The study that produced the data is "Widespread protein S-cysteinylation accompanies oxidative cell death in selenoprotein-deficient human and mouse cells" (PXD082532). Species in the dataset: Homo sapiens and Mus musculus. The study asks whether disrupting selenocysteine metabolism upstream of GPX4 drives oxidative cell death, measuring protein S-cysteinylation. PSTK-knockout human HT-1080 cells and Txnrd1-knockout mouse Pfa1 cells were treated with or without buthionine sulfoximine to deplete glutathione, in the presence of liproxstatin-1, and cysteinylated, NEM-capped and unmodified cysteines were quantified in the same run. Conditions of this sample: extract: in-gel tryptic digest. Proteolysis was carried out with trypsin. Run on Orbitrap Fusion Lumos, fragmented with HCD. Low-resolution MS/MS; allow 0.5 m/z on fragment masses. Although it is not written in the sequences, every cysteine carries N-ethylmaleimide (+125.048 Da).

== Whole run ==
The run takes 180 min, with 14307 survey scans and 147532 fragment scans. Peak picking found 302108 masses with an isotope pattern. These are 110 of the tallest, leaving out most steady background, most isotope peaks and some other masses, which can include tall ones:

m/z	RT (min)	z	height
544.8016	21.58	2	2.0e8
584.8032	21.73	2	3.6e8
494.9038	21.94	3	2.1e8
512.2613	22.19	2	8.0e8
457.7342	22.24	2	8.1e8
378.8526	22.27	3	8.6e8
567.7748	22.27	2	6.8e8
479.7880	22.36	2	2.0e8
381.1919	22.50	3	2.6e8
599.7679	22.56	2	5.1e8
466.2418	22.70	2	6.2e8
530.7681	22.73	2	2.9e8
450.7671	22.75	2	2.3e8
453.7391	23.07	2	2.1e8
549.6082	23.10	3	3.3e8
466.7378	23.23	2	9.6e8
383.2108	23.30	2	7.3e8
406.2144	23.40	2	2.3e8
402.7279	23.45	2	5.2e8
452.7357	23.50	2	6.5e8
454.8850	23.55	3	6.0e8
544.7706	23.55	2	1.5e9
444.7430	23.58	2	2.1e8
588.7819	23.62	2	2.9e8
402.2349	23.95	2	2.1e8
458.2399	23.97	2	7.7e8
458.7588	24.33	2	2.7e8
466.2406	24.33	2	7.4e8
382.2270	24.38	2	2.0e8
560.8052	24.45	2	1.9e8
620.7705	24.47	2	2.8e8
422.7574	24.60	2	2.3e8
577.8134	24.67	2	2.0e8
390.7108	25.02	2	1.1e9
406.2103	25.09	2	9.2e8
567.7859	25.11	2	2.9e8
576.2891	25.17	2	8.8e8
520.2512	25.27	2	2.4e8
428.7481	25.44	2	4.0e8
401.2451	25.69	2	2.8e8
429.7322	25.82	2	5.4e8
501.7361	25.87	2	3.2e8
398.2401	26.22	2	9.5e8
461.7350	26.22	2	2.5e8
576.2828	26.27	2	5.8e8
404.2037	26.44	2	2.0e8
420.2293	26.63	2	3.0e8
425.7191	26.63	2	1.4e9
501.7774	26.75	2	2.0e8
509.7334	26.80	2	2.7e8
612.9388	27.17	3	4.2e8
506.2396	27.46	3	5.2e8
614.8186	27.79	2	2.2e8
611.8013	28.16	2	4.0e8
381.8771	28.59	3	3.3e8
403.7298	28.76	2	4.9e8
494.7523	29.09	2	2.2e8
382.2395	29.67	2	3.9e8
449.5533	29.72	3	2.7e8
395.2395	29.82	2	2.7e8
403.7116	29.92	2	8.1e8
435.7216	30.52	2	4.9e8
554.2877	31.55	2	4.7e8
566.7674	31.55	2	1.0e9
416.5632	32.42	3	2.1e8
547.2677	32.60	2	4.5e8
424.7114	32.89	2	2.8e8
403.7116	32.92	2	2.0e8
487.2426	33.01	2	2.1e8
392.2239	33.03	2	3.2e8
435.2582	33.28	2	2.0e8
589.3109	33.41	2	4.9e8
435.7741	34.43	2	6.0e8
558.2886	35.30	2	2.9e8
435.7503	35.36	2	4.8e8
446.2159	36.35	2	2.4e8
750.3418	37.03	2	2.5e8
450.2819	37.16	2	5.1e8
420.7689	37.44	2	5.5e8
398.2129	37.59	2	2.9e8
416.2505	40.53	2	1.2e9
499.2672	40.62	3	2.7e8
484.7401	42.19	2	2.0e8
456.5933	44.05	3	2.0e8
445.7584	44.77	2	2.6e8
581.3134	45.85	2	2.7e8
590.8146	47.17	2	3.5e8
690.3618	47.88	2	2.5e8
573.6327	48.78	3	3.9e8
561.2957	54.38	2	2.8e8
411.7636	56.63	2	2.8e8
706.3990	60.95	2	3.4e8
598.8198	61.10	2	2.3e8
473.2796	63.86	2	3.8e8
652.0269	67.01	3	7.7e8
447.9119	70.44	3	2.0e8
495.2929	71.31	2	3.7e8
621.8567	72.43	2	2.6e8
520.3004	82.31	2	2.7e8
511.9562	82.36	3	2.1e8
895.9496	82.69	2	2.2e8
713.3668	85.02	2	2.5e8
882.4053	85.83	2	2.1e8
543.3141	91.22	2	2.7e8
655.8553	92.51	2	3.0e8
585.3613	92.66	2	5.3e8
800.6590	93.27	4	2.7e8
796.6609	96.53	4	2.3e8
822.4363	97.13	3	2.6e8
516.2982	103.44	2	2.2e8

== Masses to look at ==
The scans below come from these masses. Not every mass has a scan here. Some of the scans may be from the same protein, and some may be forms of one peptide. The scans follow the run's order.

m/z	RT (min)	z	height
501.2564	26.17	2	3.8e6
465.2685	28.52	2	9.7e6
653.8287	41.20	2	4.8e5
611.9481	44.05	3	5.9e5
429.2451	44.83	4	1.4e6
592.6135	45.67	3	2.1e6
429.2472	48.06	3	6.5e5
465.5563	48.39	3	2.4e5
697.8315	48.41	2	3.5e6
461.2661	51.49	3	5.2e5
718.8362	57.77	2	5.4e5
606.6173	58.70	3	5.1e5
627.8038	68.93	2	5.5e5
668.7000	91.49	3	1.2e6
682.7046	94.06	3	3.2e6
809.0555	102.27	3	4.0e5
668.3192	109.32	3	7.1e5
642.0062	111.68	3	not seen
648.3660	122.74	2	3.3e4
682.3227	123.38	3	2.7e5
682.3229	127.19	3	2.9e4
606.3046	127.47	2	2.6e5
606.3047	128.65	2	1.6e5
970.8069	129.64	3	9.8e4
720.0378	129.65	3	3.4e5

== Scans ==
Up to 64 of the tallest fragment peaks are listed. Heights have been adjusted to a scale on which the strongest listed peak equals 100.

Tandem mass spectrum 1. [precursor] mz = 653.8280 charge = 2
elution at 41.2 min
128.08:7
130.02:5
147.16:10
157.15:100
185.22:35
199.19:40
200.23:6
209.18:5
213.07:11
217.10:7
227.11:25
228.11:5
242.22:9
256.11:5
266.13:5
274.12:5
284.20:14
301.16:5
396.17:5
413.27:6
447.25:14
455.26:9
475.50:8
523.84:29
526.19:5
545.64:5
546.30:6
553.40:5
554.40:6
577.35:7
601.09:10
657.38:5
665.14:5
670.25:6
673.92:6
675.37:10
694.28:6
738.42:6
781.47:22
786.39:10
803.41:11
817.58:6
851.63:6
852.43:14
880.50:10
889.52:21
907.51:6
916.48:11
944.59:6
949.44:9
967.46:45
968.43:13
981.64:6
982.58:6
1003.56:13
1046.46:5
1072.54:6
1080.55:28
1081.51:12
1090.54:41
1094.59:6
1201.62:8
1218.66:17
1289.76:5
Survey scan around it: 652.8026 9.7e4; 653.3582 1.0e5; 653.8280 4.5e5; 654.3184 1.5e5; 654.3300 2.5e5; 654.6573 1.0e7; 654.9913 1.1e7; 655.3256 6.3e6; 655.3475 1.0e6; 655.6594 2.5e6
Rank 1: [+42.0106]-ALLDASETTSTR
Certainty: medium
Protein: E3 ubiquitin/ISG15 ligase TRIM25 (TRIM25, Q14258, Homo sapiens), if the peptide is right
Matched peaks:
157.15  y1-H2O
967.46  y9
199.19  a2
1080.55  y10
227.11  b2
781.47  y7
447.25  y4-NH3
852.43  y8
1003.56  a10
968.43  y9 isotope
1081.51  y10 isotope
916.48  a9
455.26  b4
949.44  y9-H2O
694.28  y6
944.59  b9
209.18  b2-H2O
526.19  b5

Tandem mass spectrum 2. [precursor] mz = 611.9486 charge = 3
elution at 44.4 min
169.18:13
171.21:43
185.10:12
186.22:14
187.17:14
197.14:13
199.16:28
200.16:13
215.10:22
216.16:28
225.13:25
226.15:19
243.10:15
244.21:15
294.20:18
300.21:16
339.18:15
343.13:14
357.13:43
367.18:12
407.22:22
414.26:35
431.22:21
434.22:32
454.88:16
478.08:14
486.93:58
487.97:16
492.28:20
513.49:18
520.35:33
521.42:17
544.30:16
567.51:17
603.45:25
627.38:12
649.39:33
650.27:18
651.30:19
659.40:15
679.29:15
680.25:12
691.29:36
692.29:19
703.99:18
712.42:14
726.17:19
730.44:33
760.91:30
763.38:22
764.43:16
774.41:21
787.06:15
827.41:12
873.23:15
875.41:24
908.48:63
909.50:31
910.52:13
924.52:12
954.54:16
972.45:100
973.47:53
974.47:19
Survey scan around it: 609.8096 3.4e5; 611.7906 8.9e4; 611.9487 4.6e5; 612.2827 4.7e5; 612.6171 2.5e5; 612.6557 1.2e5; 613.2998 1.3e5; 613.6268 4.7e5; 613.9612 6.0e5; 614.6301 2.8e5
Rank 1: [+42.0106]-ISGGYENVPTDDIHM[+15.9949]K
Certainty: fairly high
Protein: Procollagen-lysine,2-oxoglutarate 5-dioxygenase 2 (PLOD2, O00469, Homo sapiens)
Matched peaks:
972.45  y8
486.93  y8^2+
973.47  y8 isotope
357.13  b4
414.26  y3-NH3
649.39  b6
520.35  b5
216.16  y3^2+
225.13  b2-H2O
875.41  y7
763.38  b7
431.22  y3
774.41  y6
492.28  a5
650.27  b6 isotope
294.20  y2
544.30  y4
300.21  b3
243.10  b2
659.40  y5
339.18  b4-H2O

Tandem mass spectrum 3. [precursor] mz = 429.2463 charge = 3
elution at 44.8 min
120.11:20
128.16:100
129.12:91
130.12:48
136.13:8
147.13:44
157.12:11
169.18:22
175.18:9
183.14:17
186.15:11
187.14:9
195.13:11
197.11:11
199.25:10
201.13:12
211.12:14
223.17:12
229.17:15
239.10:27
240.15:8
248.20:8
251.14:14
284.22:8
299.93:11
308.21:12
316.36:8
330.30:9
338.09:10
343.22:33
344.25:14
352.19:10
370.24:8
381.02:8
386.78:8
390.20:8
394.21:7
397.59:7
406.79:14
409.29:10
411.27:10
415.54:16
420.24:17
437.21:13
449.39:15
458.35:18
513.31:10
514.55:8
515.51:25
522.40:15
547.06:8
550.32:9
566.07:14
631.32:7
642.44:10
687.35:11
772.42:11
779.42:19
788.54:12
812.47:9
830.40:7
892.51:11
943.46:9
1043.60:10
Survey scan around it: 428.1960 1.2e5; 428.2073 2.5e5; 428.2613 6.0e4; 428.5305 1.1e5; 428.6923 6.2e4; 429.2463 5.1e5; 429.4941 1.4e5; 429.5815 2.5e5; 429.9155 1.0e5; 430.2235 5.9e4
Rank 1: [+42.0106]-LTHLHEGLPVK
Certainty: fairly high
Protein: Procollagen-lysine,2-oxoglutarate 5-dioxygenase 2 (PLOD2, O00469, Homo sapiens)
Matched peaks:
128.16  a1
147.13  y1
343.22  y3
239.10  b2-H2O
515.51  y9^2+
779.42  y7
229.17  a2 or y2-NH3
406.79  b7-H2O^2+
566.07  y10^2+
892.51  y8
642.44  y6
513.31  y5
943.46  b8
390.20  y7^2+
830.40  b7
394.21  b3

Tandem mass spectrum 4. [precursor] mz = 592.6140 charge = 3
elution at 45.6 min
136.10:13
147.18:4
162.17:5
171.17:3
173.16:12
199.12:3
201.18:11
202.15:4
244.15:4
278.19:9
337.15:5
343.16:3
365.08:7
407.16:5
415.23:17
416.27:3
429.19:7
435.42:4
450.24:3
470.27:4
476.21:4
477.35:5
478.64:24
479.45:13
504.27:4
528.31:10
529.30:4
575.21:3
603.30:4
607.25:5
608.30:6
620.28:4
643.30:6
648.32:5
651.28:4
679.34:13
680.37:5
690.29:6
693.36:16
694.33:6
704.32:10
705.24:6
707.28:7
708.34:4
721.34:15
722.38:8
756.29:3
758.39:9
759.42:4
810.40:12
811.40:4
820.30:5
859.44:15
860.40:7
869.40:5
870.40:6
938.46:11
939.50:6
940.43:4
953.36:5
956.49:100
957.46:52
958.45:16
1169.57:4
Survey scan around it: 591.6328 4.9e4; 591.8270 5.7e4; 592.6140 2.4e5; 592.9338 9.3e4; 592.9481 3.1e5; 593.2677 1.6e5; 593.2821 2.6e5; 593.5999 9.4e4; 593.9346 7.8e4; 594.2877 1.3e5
Rank 1: ISGGYENVPTDDIHMK
Certainty: high
Protein: Procollagen-lysine,2-oxoglutarate 5-dioxygenase 2 (PLOD2, O00469, Homo sapiens)
Matched peaks:
956.49  y8
957.46  y8 isotope
478.64  y8^2+
415.23  y3
693.36  a7
721.34  b7
859.44  y7
136.10  Y immonium
173.16  a2
201.18  b2
938.46  y8-H2O
528.31  y4
704.32  b7-NH3
278.19  y2
758.39  y6
860.40  y7 isotope
643.30  y5
607.25  b6
147.18  y1
529.30  y4 isotope
759.42  y6 isotope
1169.57  y10
416.27  y3 isotope

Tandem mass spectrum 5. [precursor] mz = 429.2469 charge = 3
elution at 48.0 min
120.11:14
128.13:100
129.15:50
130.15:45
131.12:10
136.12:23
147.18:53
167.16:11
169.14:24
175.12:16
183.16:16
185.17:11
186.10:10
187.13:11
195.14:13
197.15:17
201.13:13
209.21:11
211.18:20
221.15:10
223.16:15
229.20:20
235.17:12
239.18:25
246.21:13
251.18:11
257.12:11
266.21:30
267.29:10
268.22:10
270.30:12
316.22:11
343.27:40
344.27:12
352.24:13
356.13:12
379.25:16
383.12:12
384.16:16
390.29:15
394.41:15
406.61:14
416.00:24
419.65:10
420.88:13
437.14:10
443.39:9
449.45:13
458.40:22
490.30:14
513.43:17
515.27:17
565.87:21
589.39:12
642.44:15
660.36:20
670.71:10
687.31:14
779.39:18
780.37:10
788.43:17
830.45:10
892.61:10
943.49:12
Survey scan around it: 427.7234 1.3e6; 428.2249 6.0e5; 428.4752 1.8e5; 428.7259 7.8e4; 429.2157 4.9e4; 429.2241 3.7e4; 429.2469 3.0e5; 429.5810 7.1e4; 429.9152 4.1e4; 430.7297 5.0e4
Same precursor as scan 3, but 3 min later. The peaks in common include that scan's y3, y5, y6, y7, y7^2+, y8, y9^2+ and y10^2+.
Rank 1: [+42.0106]-LTHLHEGLPVK
Certainty: fairly high
Protein: Procollagen-lysine,2-oxoglutarate 5-dioxygenase 2 (PLOD2, O00469, Homo sapiens)
Matched peaks:
128.13  a1
147.18  y1
343.27  y3
239.18  b2-H2O
416.00  b7^2+
565.87  y10^2+
229.20  a2 or y2-NH3
779.39  y7
515.27  y9^2+
513.43  y5
642.44  y6
390.29  y7^2+
246.21  y2
943.49  b8
257.12  b2 or y5^2+
892.61  y8
780.37  y7 isotope
830.45  b7

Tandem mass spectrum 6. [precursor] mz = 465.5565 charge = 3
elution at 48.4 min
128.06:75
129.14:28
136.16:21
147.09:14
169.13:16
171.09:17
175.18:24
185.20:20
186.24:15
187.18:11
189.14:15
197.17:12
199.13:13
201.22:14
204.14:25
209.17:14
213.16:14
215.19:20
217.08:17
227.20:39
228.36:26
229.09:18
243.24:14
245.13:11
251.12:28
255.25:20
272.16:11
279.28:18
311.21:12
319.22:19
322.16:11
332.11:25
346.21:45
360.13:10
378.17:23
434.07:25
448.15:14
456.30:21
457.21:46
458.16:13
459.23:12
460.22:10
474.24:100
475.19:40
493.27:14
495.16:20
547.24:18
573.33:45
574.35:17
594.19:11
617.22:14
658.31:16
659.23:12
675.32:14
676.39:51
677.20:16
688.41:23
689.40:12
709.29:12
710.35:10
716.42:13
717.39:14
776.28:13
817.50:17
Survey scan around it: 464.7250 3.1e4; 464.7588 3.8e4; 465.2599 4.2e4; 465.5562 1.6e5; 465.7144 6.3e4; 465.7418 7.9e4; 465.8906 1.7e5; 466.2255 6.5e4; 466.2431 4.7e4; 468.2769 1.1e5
Rank 1: SEDYVDIVQGNR
Certainty: high
Protein: Procollagen-lysine,2-oxoglutarate 5-dioxygenase 2 (PLOD2, O00469, Homo sapiens)
Matched peaks:
474.24  y4
457.21  y4-NH3
346.21  y3
573.33  y5
475.19  y4 isotope
332.11  b3
175.18  y1
136.16  Y immonium
495.16  b4
217.08  b2
574.35  y5 isotope
189.14  a2
458.16  y4-NH3 isotope
709.29  b6
272.16  y2-NH3
594.19  b5

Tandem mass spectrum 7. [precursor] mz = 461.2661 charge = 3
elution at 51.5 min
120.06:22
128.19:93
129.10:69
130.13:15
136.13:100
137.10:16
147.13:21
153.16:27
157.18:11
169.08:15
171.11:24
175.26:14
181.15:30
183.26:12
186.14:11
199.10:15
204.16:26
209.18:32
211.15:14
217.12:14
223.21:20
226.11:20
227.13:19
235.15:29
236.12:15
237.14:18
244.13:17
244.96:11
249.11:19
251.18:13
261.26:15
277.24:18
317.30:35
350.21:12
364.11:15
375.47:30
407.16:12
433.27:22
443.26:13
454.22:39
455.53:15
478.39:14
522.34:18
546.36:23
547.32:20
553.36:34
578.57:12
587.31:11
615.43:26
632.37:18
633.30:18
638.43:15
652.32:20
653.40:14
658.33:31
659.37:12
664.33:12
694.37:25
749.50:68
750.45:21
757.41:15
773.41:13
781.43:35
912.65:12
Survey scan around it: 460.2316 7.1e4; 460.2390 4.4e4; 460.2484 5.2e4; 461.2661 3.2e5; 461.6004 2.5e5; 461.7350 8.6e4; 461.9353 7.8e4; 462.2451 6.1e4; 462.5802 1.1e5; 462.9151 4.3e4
Rank 1: [+42.0106]-LADKYPVVHIGK
Certainty: medium
Protein: Procollagen-lysine,2-oxoglutarate 5-dioxygenase 2 (PLOD2, O00469, Homo sapiens), if the peptide is right
Matched peaks:
136.13  Y immonium
128.19  a1
749.50  y7
454.22  y4
317.30  y3
553.36  y5
209.18  b2-H2O
375.47  y7^2+
204.16  y2
750.45  y7 isotope
147.13  y1
277.24  y5^2+
633.30  b5
578.57  y10^2+
912.65  y8
186.14  y2-H2O

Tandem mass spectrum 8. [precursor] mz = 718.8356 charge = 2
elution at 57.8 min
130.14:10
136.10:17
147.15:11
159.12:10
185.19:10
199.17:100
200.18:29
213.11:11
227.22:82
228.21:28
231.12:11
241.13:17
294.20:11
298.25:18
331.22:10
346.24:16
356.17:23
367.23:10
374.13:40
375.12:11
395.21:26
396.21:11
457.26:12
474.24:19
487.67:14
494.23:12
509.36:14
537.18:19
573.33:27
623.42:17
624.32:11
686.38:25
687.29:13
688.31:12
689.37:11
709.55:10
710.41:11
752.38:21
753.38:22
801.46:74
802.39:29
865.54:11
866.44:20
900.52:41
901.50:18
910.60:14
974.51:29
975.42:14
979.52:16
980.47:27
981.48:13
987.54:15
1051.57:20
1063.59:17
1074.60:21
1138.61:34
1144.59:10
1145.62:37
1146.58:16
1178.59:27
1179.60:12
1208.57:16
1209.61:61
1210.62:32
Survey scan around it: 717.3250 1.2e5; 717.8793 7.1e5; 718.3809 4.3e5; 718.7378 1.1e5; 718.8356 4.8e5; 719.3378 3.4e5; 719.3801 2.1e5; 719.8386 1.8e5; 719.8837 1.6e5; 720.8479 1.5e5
Compared with scan 6, this peptide measures about 42.01 Da heavier. Shared peaks include that scan's y3, y4 and y5. Shifted by that mass: scan 6's b3 to 374.13, b4 to 537.18.
Rank 1: [+42.0106]-SEDYVDIVQGNR
Certainty: fairly high
Protein: Procollagen-lysine,2-oxoglutarate 5-dioxygenase 2 (PLOD2, O00469, Homo sapiens)
Matched peaks:
801.46  y7
900.52  y8
374.13  b3
802.39  y7 isotope
573.33  y5
1178.59  y10
686.38  y6
356.17  b3-H2O
474.24  y4
537.18  b4
901.50  y8 isotope
241.13  b2-H2O
136.10  Y immonium
1063.59  y9
346.24  y3
687.29  y6 isotope
1179.60  y10 isotope
457.26  y4-NH3
375.12  b3 isotope
231.12  a2
130.14  b1

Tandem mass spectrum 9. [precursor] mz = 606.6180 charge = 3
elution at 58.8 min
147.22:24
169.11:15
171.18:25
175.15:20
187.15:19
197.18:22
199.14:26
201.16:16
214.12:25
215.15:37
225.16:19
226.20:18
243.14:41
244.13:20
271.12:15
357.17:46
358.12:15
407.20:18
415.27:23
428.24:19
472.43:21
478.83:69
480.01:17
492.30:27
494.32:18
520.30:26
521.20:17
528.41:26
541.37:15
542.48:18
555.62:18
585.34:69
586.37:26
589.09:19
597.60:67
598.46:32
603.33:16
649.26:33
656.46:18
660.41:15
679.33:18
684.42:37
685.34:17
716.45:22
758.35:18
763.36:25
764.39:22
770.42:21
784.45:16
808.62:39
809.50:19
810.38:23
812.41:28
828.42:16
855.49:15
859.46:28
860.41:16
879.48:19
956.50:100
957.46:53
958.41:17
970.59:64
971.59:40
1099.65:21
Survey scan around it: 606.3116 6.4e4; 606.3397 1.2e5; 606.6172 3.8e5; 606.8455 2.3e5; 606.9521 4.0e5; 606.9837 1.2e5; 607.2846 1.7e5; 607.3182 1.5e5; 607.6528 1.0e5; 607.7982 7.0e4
Against scan 2, the neutral mass is about 15.99 Da lighter. The peaks in common include that scan's b2, b4, b5, b6 and b7. Moved by the same mass, divided by the ion's charge: that scan's y3 to 415.27, y6 to 758.35, y7 to 859.46, y8 to 956.50, y8^2+ to 478.83.
Rank 1: [+42.0106]-ISGGYENVPTDDIHMK
Certainty: fairly high
Protein: Procollagen-lysine,2-oxoglutarate 5-dioxygenase 2 (PLOD2, O00469, Homo sapiens)
Matched peaks:
956.50  y8
478.83  y8^2+
585.34  y10^2+
957.46  y8 isotope
357.17  b4
243.14  b2
215.15  a2
649.26  b6
859.46  y7
492.30  a5
528.41  y4 or y9^2+
520.30  b5
763.36  b7
147.22  y1
415.27  y3
225.16  b2-H2O
758.35  y6
860.41  y7 isotope
358.12  b4 isotope

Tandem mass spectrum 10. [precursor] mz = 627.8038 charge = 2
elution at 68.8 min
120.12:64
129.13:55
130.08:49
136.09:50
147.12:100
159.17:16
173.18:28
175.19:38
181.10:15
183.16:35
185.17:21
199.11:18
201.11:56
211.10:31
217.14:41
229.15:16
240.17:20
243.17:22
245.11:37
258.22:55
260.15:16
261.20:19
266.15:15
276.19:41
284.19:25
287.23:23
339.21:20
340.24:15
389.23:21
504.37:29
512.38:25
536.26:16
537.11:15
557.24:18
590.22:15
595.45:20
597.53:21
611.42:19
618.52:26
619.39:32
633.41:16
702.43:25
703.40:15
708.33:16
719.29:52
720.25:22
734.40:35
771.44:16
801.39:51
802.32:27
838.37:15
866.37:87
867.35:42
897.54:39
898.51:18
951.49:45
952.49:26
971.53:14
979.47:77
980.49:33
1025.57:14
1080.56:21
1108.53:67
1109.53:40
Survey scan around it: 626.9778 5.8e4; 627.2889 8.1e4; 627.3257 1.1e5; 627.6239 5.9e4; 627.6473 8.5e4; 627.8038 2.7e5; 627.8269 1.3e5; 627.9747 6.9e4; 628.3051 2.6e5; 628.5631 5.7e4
Rank 1: unassigned

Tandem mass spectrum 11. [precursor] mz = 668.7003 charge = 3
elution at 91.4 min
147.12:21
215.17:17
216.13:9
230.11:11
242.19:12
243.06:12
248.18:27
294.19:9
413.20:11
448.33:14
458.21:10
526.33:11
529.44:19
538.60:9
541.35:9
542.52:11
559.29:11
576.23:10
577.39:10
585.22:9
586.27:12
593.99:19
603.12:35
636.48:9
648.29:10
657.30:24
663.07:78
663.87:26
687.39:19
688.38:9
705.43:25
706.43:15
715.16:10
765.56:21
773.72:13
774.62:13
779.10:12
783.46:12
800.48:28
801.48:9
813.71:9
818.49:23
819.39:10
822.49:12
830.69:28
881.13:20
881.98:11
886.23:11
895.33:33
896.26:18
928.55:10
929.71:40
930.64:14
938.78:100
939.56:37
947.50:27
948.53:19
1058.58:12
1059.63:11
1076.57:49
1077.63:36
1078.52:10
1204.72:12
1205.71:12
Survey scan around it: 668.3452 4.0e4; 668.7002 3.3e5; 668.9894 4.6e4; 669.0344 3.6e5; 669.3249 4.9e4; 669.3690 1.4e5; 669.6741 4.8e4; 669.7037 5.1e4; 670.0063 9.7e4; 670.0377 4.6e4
Rank 1: KSEIQTLKEEIEQSLTK
Certainty: high
Protein: E3 ubiquitin/ISG15 ligase TRIM25 (TRIM25, Q14258, Homo sapiens)
Matched peaks:
938.78  y16^2+
663.07  prec-H2O^3+
1076.57  y9
929.71  b16^2+
1077.63  y9 isotope
603.12  y10^2+
895.33  y15^2+
830.69  y14^2+
800.48  b7
248.18  y2
947.50  y8
705.43  y6
818.49  y7
147.12  y1
529.44  b9^2+
687.39  b6
593.99  b10^2+ or y10-H2O^2+
948.53  y8 isotope
706.43  y6 isotope
448.33  y4
779.10  b13^2+
1204.72  y10
783.46  b7-NH3
1058.58  y9-H2O
822.49  b14^2+
586.27  b5
559.29  y5-NH3
819.39  y7 isotope
928.55  b8
458.21  b4
576.23  y5
715.16  b12^2+

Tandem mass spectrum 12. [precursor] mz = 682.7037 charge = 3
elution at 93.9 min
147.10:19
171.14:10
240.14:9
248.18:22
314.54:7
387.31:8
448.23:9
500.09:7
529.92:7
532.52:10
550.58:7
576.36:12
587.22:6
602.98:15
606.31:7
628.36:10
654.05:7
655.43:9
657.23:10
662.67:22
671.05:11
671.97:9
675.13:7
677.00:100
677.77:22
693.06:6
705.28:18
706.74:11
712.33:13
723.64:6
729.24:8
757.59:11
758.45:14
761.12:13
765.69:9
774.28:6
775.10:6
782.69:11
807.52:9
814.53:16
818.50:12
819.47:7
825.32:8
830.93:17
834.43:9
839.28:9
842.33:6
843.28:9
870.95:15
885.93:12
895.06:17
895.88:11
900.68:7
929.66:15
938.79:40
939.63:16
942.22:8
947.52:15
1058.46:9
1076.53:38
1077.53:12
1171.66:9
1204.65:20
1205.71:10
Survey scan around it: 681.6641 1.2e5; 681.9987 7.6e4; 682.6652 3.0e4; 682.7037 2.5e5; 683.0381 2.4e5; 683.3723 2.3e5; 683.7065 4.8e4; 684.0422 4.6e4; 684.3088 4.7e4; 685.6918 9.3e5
Compared with scan 11, this peptide measures about 42.01 Da heavier. The peaks in common include scan 11's y7, y8, y9, y10, y10^2+, y14^2+, y15^2+ and y16^2+. Shifted by that mass, divided by the ion's charge: scan 11's b5 to 628.36, b6 to 729.24, b7 to 842.33, b9^2+ to 550.58.
Rank 1: [+42.0106]-KSEIQTLKEEIEQSLTK
Certainty: fairly high
Protein: E3 ubiquitin/ISG15 ligase TRIM25 (TRIM25, Q14258, Homo sapiens)
Matched peaks:
677.00  prec-H2O^3+
938.79  y16^2+
1076.53  y9
248.18  y2
1204.65  y10
147.10  y1
705.28  y6
895.06  y15^2+
830.93  y14^2+
947.52  y8
929.66  y16-H2O^2+
602.98  y10^2+
712.33  b6-NH3
818.50  y7
1077.53  y9 isotope
576.36  y5
171.14  b1
628.36  b5
1205.71  y10 isotope
448.23  y4
834.43  b14-H2O^2+
240.14  b2-H2O
729.24  b6
387.31  b3
314.54  b5^2+
550.58  b9^2+
529.92  y9-H2O^2+
819.47  y7 isotope
842.33  b7

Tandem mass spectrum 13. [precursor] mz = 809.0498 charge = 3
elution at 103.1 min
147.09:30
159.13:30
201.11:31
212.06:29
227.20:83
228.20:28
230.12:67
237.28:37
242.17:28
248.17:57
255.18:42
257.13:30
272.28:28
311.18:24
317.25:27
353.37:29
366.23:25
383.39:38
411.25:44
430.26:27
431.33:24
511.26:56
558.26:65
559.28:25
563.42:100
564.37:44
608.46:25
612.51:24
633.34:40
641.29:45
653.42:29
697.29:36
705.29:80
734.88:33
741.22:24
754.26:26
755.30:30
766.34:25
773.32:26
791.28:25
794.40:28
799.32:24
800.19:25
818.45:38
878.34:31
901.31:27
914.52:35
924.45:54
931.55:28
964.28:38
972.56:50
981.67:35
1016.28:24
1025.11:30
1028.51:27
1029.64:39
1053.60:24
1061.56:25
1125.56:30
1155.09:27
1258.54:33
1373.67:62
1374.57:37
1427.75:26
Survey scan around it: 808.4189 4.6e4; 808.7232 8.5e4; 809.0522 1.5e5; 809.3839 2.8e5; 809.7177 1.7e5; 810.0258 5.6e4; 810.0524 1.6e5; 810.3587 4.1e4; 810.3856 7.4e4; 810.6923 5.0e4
Rank 1: [+42.0106]-IVQQWNLQDNDDDQLFYTK
Certainty: low
Lower-ranked matches: [+42.0106]-LVQQWNLQDNDDDQLFYTK (very low)
These differ only by I and L, which have the same mass.
Protein: Procollagen-lysine,2-oxoglutarate 5-dioxygenase 2 (PLOD2, O00469, Homo sapiens)
Matched peaks (first sequence):
227.20  a2
558.26  y4
1373.67  y11
248.17  y2
511.26  b4
924.45  b7
641.29  b10^2+
411.25  y3
255.18  b2
1029.64  y8
1374.57  y11 isotope
697.29  b5
914.52  y7
1258.54  y10
878.34  b14^2+
159.13  W immonium
147.09  y1
653.42  y5-H2O
794.40  b6-NH3
366.23  b3-NH3
559.28  y4 isotope

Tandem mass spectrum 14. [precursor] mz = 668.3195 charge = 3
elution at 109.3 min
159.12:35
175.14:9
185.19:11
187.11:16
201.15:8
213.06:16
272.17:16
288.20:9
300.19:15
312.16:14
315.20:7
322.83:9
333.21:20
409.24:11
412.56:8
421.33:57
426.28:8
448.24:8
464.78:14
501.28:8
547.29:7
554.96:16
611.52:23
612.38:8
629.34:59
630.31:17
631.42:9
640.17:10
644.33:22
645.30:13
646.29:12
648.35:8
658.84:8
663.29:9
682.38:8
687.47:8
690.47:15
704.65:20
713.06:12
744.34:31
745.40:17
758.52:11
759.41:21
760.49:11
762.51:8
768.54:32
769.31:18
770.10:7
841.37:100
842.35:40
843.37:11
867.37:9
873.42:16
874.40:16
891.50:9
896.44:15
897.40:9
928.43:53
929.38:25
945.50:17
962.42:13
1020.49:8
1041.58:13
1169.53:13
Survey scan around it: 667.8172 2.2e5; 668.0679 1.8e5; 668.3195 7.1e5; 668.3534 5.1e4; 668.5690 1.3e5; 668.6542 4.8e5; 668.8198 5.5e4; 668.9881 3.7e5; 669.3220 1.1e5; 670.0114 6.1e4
Rank 1: LWSNFWGALSPDGYYAR
Certainty: high
Protein: Procollagen-lysine,2-oxoglutarate 5-dioxygenase 2 (PLOD2, O00469, Homo sapiens)
Matched peaks:
841.37  y7
629.34  y5
421.33  y7^2+
928.43  y8
842.35  y7 isotope
159.12  W immonium
744.34  y6
929.38  y8 isotope
630.31  y5 isotope
945.50  y16^2+
745.40  y6 isotope
873.42  b7-H2O
272.17  a2
300.19  b2
464.78  y8^2+
1169.53  y11
1041.58  y9
962.42  b8
409.24  y3
891.50  b7
175.14  y1
648.35  b5
501.28  b4
315.20  y5^2+

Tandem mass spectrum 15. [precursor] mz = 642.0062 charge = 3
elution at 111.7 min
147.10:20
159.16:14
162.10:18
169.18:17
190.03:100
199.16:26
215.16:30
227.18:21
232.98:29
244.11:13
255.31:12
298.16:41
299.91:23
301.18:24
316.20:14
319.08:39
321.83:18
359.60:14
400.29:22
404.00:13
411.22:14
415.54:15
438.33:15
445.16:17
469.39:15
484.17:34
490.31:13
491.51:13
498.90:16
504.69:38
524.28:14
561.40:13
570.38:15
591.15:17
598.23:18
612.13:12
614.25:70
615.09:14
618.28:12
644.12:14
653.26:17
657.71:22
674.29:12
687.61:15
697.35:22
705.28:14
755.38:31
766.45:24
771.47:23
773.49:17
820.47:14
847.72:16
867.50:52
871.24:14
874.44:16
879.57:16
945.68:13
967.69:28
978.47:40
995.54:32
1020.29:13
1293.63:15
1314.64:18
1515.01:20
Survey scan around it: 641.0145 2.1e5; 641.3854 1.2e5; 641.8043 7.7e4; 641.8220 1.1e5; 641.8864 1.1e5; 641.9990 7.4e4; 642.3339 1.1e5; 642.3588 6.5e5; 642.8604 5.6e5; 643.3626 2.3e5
Rank 1: [+42.0106]-VGVWNVPYM[+15.9949]ANVYLIK
Certainty: fairly high
Protein: Procollagen-lysine,2-oxoglutarate 5-dioxygenase 2 (PLOD2, O00469, Homo sapiens)
Matched peaks:
614.25  y10^2+
298.16  b3
484.17  b4 or y8^2+
967.69  y8
199.16  b2
766.45  a7
697.35  b6
147.10  y1
598.23  b5
159.16  W immonium
820.47  y7
618.28  y5-NH3

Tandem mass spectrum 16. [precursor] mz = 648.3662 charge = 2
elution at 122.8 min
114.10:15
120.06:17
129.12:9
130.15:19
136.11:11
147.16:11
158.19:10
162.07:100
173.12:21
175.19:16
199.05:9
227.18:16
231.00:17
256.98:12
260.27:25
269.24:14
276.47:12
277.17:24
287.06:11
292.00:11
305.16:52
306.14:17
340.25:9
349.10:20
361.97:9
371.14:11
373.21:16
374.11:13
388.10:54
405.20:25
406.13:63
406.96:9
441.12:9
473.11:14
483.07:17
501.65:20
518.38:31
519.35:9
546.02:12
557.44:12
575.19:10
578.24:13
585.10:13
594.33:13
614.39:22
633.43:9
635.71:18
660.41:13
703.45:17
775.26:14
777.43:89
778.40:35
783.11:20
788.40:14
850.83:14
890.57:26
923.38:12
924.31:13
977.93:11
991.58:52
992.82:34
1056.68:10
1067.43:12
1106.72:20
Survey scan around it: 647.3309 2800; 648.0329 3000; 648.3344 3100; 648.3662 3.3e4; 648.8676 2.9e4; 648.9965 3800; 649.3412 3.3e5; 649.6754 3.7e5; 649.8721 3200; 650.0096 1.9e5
Rank 1: [+42.0106]-FDTIYQILLK
Certainty: fairly high
Protein: E3 ubiquitin/ISG15 ligase TRIM25 (TRIM25, Q14258, Homo sapiens)
Matched peaks:
162.07  a1
777.43  y6
406.13  b3
388.10  b3-H2O
305.16  b2
991.58  y8
778.40  y6 isotope
890.57  y7
260.27  y2
277.17  a2
614.39  y5
1106.72  y9
120.06  F immonium
373.21  y3
923.38  b7
287.06  b2-H2O
136.11  Y immonium
147.16  y1
129.12  y1-H2O
406.96  b3 isotope

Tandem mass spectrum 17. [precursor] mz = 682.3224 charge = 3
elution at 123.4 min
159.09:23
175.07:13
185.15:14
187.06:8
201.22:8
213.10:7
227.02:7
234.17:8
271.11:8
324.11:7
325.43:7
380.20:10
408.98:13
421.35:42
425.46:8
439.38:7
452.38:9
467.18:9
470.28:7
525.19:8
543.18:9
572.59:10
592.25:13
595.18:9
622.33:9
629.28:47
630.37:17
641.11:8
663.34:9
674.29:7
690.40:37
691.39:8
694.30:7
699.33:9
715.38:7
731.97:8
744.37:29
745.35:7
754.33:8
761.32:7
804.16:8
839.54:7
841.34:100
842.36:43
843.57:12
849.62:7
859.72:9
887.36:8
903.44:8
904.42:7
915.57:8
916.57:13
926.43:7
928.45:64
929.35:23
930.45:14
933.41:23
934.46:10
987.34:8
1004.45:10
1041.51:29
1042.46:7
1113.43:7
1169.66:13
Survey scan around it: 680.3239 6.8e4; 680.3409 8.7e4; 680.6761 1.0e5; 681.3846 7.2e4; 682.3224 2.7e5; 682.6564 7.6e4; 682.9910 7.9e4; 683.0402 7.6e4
Against scan 14, the neutral mass is about 42.01 Da heavier. Recurring here: scan 14's y1, y5, y6, y7, y7^2+, y8, y9 and y11. Moved by the same mass: that scan's b4 to 543.18, b5 to 690.40, b7 to 933.41, b8 to 1004.45.
Rank 1: [+42.0106]-LWSNFWGALSPDGYYAR
Certainty: medium
Protein: Procollagen-lysine,2-oxoglutarate 5-dioxygenase 2 (PLOD2, O00469, Homo sapiens), if the peptide is right
Matched peaks:
841.34  y7
928.45  y8
629.28  y5
842.36  y7 isotope
421.35  y7^2+
690.40  b5
744.37  y6
1041.51  y9
159.09  W immonium
933.41  b7
929.35  y8 isotope
630.37  y5 isotope
1169.66  y11
175.07  y1
1004.45  b8
934.46  b7 isotope
467.18  b7^2+
543.18  b4
525.19  b4-H2O
691.39  b5 isotope
324.11  b2-H2O
1042.46  y9 isotope
745.35  y6 isotope

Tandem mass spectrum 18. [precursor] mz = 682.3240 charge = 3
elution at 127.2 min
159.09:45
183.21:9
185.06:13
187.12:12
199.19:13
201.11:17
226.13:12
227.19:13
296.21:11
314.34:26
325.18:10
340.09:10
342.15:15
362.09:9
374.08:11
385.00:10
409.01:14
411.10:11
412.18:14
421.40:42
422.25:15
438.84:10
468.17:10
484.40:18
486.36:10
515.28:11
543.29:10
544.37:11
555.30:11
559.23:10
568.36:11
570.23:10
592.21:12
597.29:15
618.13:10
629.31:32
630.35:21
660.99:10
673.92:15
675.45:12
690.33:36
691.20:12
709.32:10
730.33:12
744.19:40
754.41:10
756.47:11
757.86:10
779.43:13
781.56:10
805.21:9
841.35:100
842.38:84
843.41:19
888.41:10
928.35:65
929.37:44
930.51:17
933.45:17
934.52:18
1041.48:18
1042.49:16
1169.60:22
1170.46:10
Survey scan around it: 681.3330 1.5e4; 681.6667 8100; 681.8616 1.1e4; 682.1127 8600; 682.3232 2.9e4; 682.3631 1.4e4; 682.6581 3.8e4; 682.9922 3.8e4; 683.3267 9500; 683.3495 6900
Relative to scan 14, this peptide measures about 42.01 Da heavier. Recurring here: scan 14's y5, y6, y7, y7^2+, y8, y9 and y11. Moved by the same mass: that scan's b2 to 342.15, b4 to 543.29, b5 to 690.33, b7 to 933.45.
Rank 1: [+42.0106]-LWSNFWGALSPDGYYAR
Certainty: fairly high
Protein: Procollagen-lysine,2-oxoglutarate 5-dioxygenase 2 (PLOD2, O00469, Homo sapiens)
Matched peaks:
841.35  y7
928.35  y8
159.09  W immonium
929.37  y8 isotope
421.40  y7^2+
744.19  y6
690.33  b5
629.31  y5
1169.60  y11
1041.48  y9
933.45  b7
342.15  b2
691.20  b5 isotope
515.28  a4
559.23  b9^2+
543.29  b4
1170.46  y11 isotope
709.32  b12^2+

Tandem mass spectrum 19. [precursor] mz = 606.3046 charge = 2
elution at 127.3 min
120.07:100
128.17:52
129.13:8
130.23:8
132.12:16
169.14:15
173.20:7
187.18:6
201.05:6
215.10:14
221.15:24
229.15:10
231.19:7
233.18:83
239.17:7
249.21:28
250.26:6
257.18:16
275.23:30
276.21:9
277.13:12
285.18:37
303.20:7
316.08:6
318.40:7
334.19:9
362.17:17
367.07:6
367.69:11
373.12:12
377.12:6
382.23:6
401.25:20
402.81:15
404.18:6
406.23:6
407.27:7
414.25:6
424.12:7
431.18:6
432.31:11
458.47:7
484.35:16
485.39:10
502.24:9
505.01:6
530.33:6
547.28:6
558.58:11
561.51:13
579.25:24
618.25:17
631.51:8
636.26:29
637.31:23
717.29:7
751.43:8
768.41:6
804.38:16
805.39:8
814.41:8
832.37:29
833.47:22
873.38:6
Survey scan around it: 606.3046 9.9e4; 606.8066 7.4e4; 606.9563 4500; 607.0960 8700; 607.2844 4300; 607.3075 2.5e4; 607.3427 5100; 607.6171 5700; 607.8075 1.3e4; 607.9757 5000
Rank 1: [+42.0106]-IFEM[+15.9949]GPVFTL
Certainty: medium
Protein: Cytochrome c oxidase subunit 2 (MT-CO2, P00403, Homo sapiens), if the peptide is right
Matched peaks:
120.07  F immonium
233.18  y2
128.17  a1
285.18  b2-H2O
275.23  a2
636.26  b5
832.37  b7
579.25  b4
362.17  y3-H2O
618.25  b5-H2O
132.12  y1
804.38  a7
215.10  y2-H2O
432.31  b3
814.41  b7-H2O
303.20  b2
404.18  a3
414.25  b3-H2O

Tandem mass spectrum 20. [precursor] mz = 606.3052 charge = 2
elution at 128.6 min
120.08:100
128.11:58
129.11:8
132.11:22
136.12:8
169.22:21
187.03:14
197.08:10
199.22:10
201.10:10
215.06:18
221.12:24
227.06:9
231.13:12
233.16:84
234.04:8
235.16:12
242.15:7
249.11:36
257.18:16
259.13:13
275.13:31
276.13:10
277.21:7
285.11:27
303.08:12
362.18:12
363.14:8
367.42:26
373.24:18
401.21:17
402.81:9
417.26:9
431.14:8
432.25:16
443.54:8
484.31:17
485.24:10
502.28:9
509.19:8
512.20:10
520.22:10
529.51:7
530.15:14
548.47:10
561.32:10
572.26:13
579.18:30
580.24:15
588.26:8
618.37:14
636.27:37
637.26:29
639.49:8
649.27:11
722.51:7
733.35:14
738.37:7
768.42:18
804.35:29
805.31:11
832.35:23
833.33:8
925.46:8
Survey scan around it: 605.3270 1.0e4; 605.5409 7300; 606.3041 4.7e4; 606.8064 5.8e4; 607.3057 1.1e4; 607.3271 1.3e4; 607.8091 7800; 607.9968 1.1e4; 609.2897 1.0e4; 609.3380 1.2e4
Rank 1: [+42.0106]-IFEM[+15.9949]GPVFTL
Certainty: medium
Protein: Cytochrome c oxidase subunit 2 (MT-CO2, P00403, Homo sapiens), if the peptide is right
Matched peaks:
120.08  F immonium
233.16  y2
128.11  a1
636.27  b5
275.13  a2
579.18  b4
804.35  a7
285.11  b2-H2O
832.35  b7
132.11  y1
432.25  b3
580.24  b4 isotope
733.35  b6
303.08  b2
362.18  y3-H2O
561.32  b4-H2O
833.33  b7 isotope

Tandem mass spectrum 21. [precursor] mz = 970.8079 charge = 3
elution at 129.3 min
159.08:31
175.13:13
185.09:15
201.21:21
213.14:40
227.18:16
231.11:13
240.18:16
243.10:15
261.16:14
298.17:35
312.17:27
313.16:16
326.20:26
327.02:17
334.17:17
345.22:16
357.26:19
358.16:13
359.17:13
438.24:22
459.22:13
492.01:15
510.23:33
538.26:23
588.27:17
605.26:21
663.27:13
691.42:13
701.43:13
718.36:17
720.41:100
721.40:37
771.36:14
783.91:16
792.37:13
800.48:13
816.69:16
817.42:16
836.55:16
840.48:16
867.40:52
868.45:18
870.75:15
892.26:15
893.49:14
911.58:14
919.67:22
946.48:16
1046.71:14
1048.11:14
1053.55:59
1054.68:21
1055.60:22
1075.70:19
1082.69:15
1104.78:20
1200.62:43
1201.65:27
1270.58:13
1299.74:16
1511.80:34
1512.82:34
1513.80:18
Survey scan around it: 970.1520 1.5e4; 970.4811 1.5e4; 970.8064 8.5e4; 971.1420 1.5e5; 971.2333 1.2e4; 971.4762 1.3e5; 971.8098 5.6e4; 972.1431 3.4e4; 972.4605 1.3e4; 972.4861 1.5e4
Rank 1: IFTENIVEQPCPDVFWFPIFSEK
Certainty: high
Protein: Procollagen-lysine,2-oxoglutarate 5-dioxygenase 2 (PLOD2, O00469, Homo sapiens)
Matched peaks:
720.41  y6
1053.55  y8
867.40  y7
1200.62  y9
721.40  y6 isotope
1511.80  y12
1512.82  y12 isotope
510.23  y4
159.08  W immonium
312.17  y5^2+
1201.65  y9 isotope
1054.68  y8 isotope
605.26  b5
868.45  y7 isotope
334.17  a3
718.36  b6
588.27  b5-NH3
1299.74  y10
817.42  b7
946.48  b8
345.22  y3-H2O or b3-NH3
243.10  b2-H2O
870.75  y13^2+
261.16  b2
800.48  b7-NH3
691.42  b11-H2O^2+
701.43  b6-NH3

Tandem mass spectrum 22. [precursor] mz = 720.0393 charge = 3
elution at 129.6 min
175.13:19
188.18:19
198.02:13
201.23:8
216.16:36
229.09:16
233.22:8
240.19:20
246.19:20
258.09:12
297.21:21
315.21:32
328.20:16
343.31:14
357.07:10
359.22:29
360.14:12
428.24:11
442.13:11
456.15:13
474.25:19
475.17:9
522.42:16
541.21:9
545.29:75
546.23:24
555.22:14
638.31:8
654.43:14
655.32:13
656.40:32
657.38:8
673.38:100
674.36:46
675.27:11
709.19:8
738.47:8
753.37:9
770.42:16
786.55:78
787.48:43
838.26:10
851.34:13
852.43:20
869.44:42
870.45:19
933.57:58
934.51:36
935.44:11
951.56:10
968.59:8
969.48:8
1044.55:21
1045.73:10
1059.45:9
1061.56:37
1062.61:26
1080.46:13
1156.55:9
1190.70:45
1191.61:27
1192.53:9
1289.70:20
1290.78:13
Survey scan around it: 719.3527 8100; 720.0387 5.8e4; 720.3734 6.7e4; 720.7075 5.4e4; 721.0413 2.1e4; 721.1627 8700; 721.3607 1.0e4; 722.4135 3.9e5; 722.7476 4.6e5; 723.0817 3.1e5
Rank 1: NTVLCNVVEQFLQADLAR
Certainty: high
Protein: E3 ubiquitin/ISG15 ligase TRIM25 (TRIM25, Q14258, Homo sapiens)
Matched peaks:
673.38  y6
786.55  y7
545.29  y5
933.57  y8
674.36  y6 isotope
1190.70  y10
787.48  y7 isotope
869.44  b7
1061.56  y9
934.51  y8 isotope
216.16  b2
656.40  b5
315.21  b3
359.22  y3
1191.61  y10 isotope
1062.61  y9 isotope
546.23  y5 isotope
297.21  b3-H2O
1044.55  y9-NH3
246.19  y2
1289.70  y11
852.43  b7-NH3
175.13  y1
188.18  a2
474.25  y4
870.45  b7 isotope
522.42  y9-H2O^2+
770.42  b6
851.34  b7-H2O
1290.78  y11 isotope
198.02  b2-H2O
428.24  b4
1045.73  y9-NH3 isotope
753.37  b6-NH3
968.59  b8
638.31  b5-H2O
657.38  b5 isotope

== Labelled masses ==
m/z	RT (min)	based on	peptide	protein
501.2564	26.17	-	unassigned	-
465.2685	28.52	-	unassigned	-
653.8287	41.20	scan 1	[+42.0106]-ALLDASETTSTR (uncertain)	TRIM25, if the peptide is right
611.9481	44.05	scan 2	[+42.0106]-ISGGYENVPTDDIHM[+15.9949]K	PLOD2
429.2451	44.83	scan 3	[+42.0106]-LTHLHEGLPVK	PLOD2
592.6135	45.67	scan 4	ISGGYENVPTDDIHMK	PLOD2
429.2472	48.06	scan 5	[+42.0106]-LTHLHEGLPVK	PLOD2
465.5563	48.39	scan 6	SEDYVDIVQGNR	PLOD2
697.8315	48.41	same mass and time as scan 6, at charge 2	SEDYVDIVQGNR	PLOD2
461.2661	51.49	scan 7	[+42.0106]-LADKYPVVHIGK (uncertain)	PLOD2, if the peptide is right
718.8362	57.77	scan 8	[+42.0106]-SEDYVDIVQGNR	PLOD2
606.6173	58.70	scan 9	[+42.0106]-ISGGYENVPTDDIHMK	PLOD2
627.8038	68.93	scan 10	unassigned	-
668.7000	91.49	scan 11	KSEIQTLKEEIEQSLTK	TRIM25
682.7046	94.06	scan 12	[+42.0106]-KSEIQTLKEEIEQSLTK	TRIM25
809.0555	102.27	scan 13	[+42.0106]-IVQQWNLQDNDDDQLFYTK (I or L uncertain)	PLOD2
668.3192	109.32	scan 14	LWSNFWGALSPDGYYAR	PLOD2
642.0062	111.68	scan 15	[+42.0106]-VGVWNVPYM[+15.9949]ANVYLIK	PLOD2
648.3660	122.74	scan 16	[+42.0106]-FDTIYQILLK	TRIM25
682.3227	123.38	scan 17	[+42.0106]-LWSNFWGALSPDGYYAR (uncertain)	PLOD2, if the peptide is right
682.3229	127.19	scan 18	[+42.0106]-LWSNFWGALSPDGYYAR	PLOD2
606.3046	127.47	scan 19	[+42.0106]-IFEM[+15.9949]GPVFTL (uncertain)	MT-CO2, if the peptide is right
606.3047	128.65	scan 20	[+42.0106]-IFEM[+15.9949]GPVFTL (uncertain)	MT-CO2, if the peptide is right
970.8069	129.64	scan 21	IFTENIVEQPCPDVFWFPIFSEK	PLOD2
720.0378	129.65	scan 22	NTVLCNVVEQFLQADLAR	TRIM25

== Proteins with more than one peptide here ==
- Scans 2, 3, 4, 5, 6, 8, 9, 13, 14, 15, 18 and 21: 7 peptides of Procollagen-lysine,2-oxoglutarate 5-dioxygenase 2 (PLOD2, O00469, Homo sapiens). These scans cover residues 179-197, 424-468, 552-574, 599-614 and 714-724 of its 737 residues. Scans 7 and 17 may belong here too.
- Scans 11, 12, 16 and 22: 3 peptides of E3 ubiquitin/ISG15 ligase TRIM25 (TRIM25, Q14258, Homo sapiens). These scans cover residues 66-83, 274-283 and 285-301 of its 630 residues. Scan 1 may belong here too.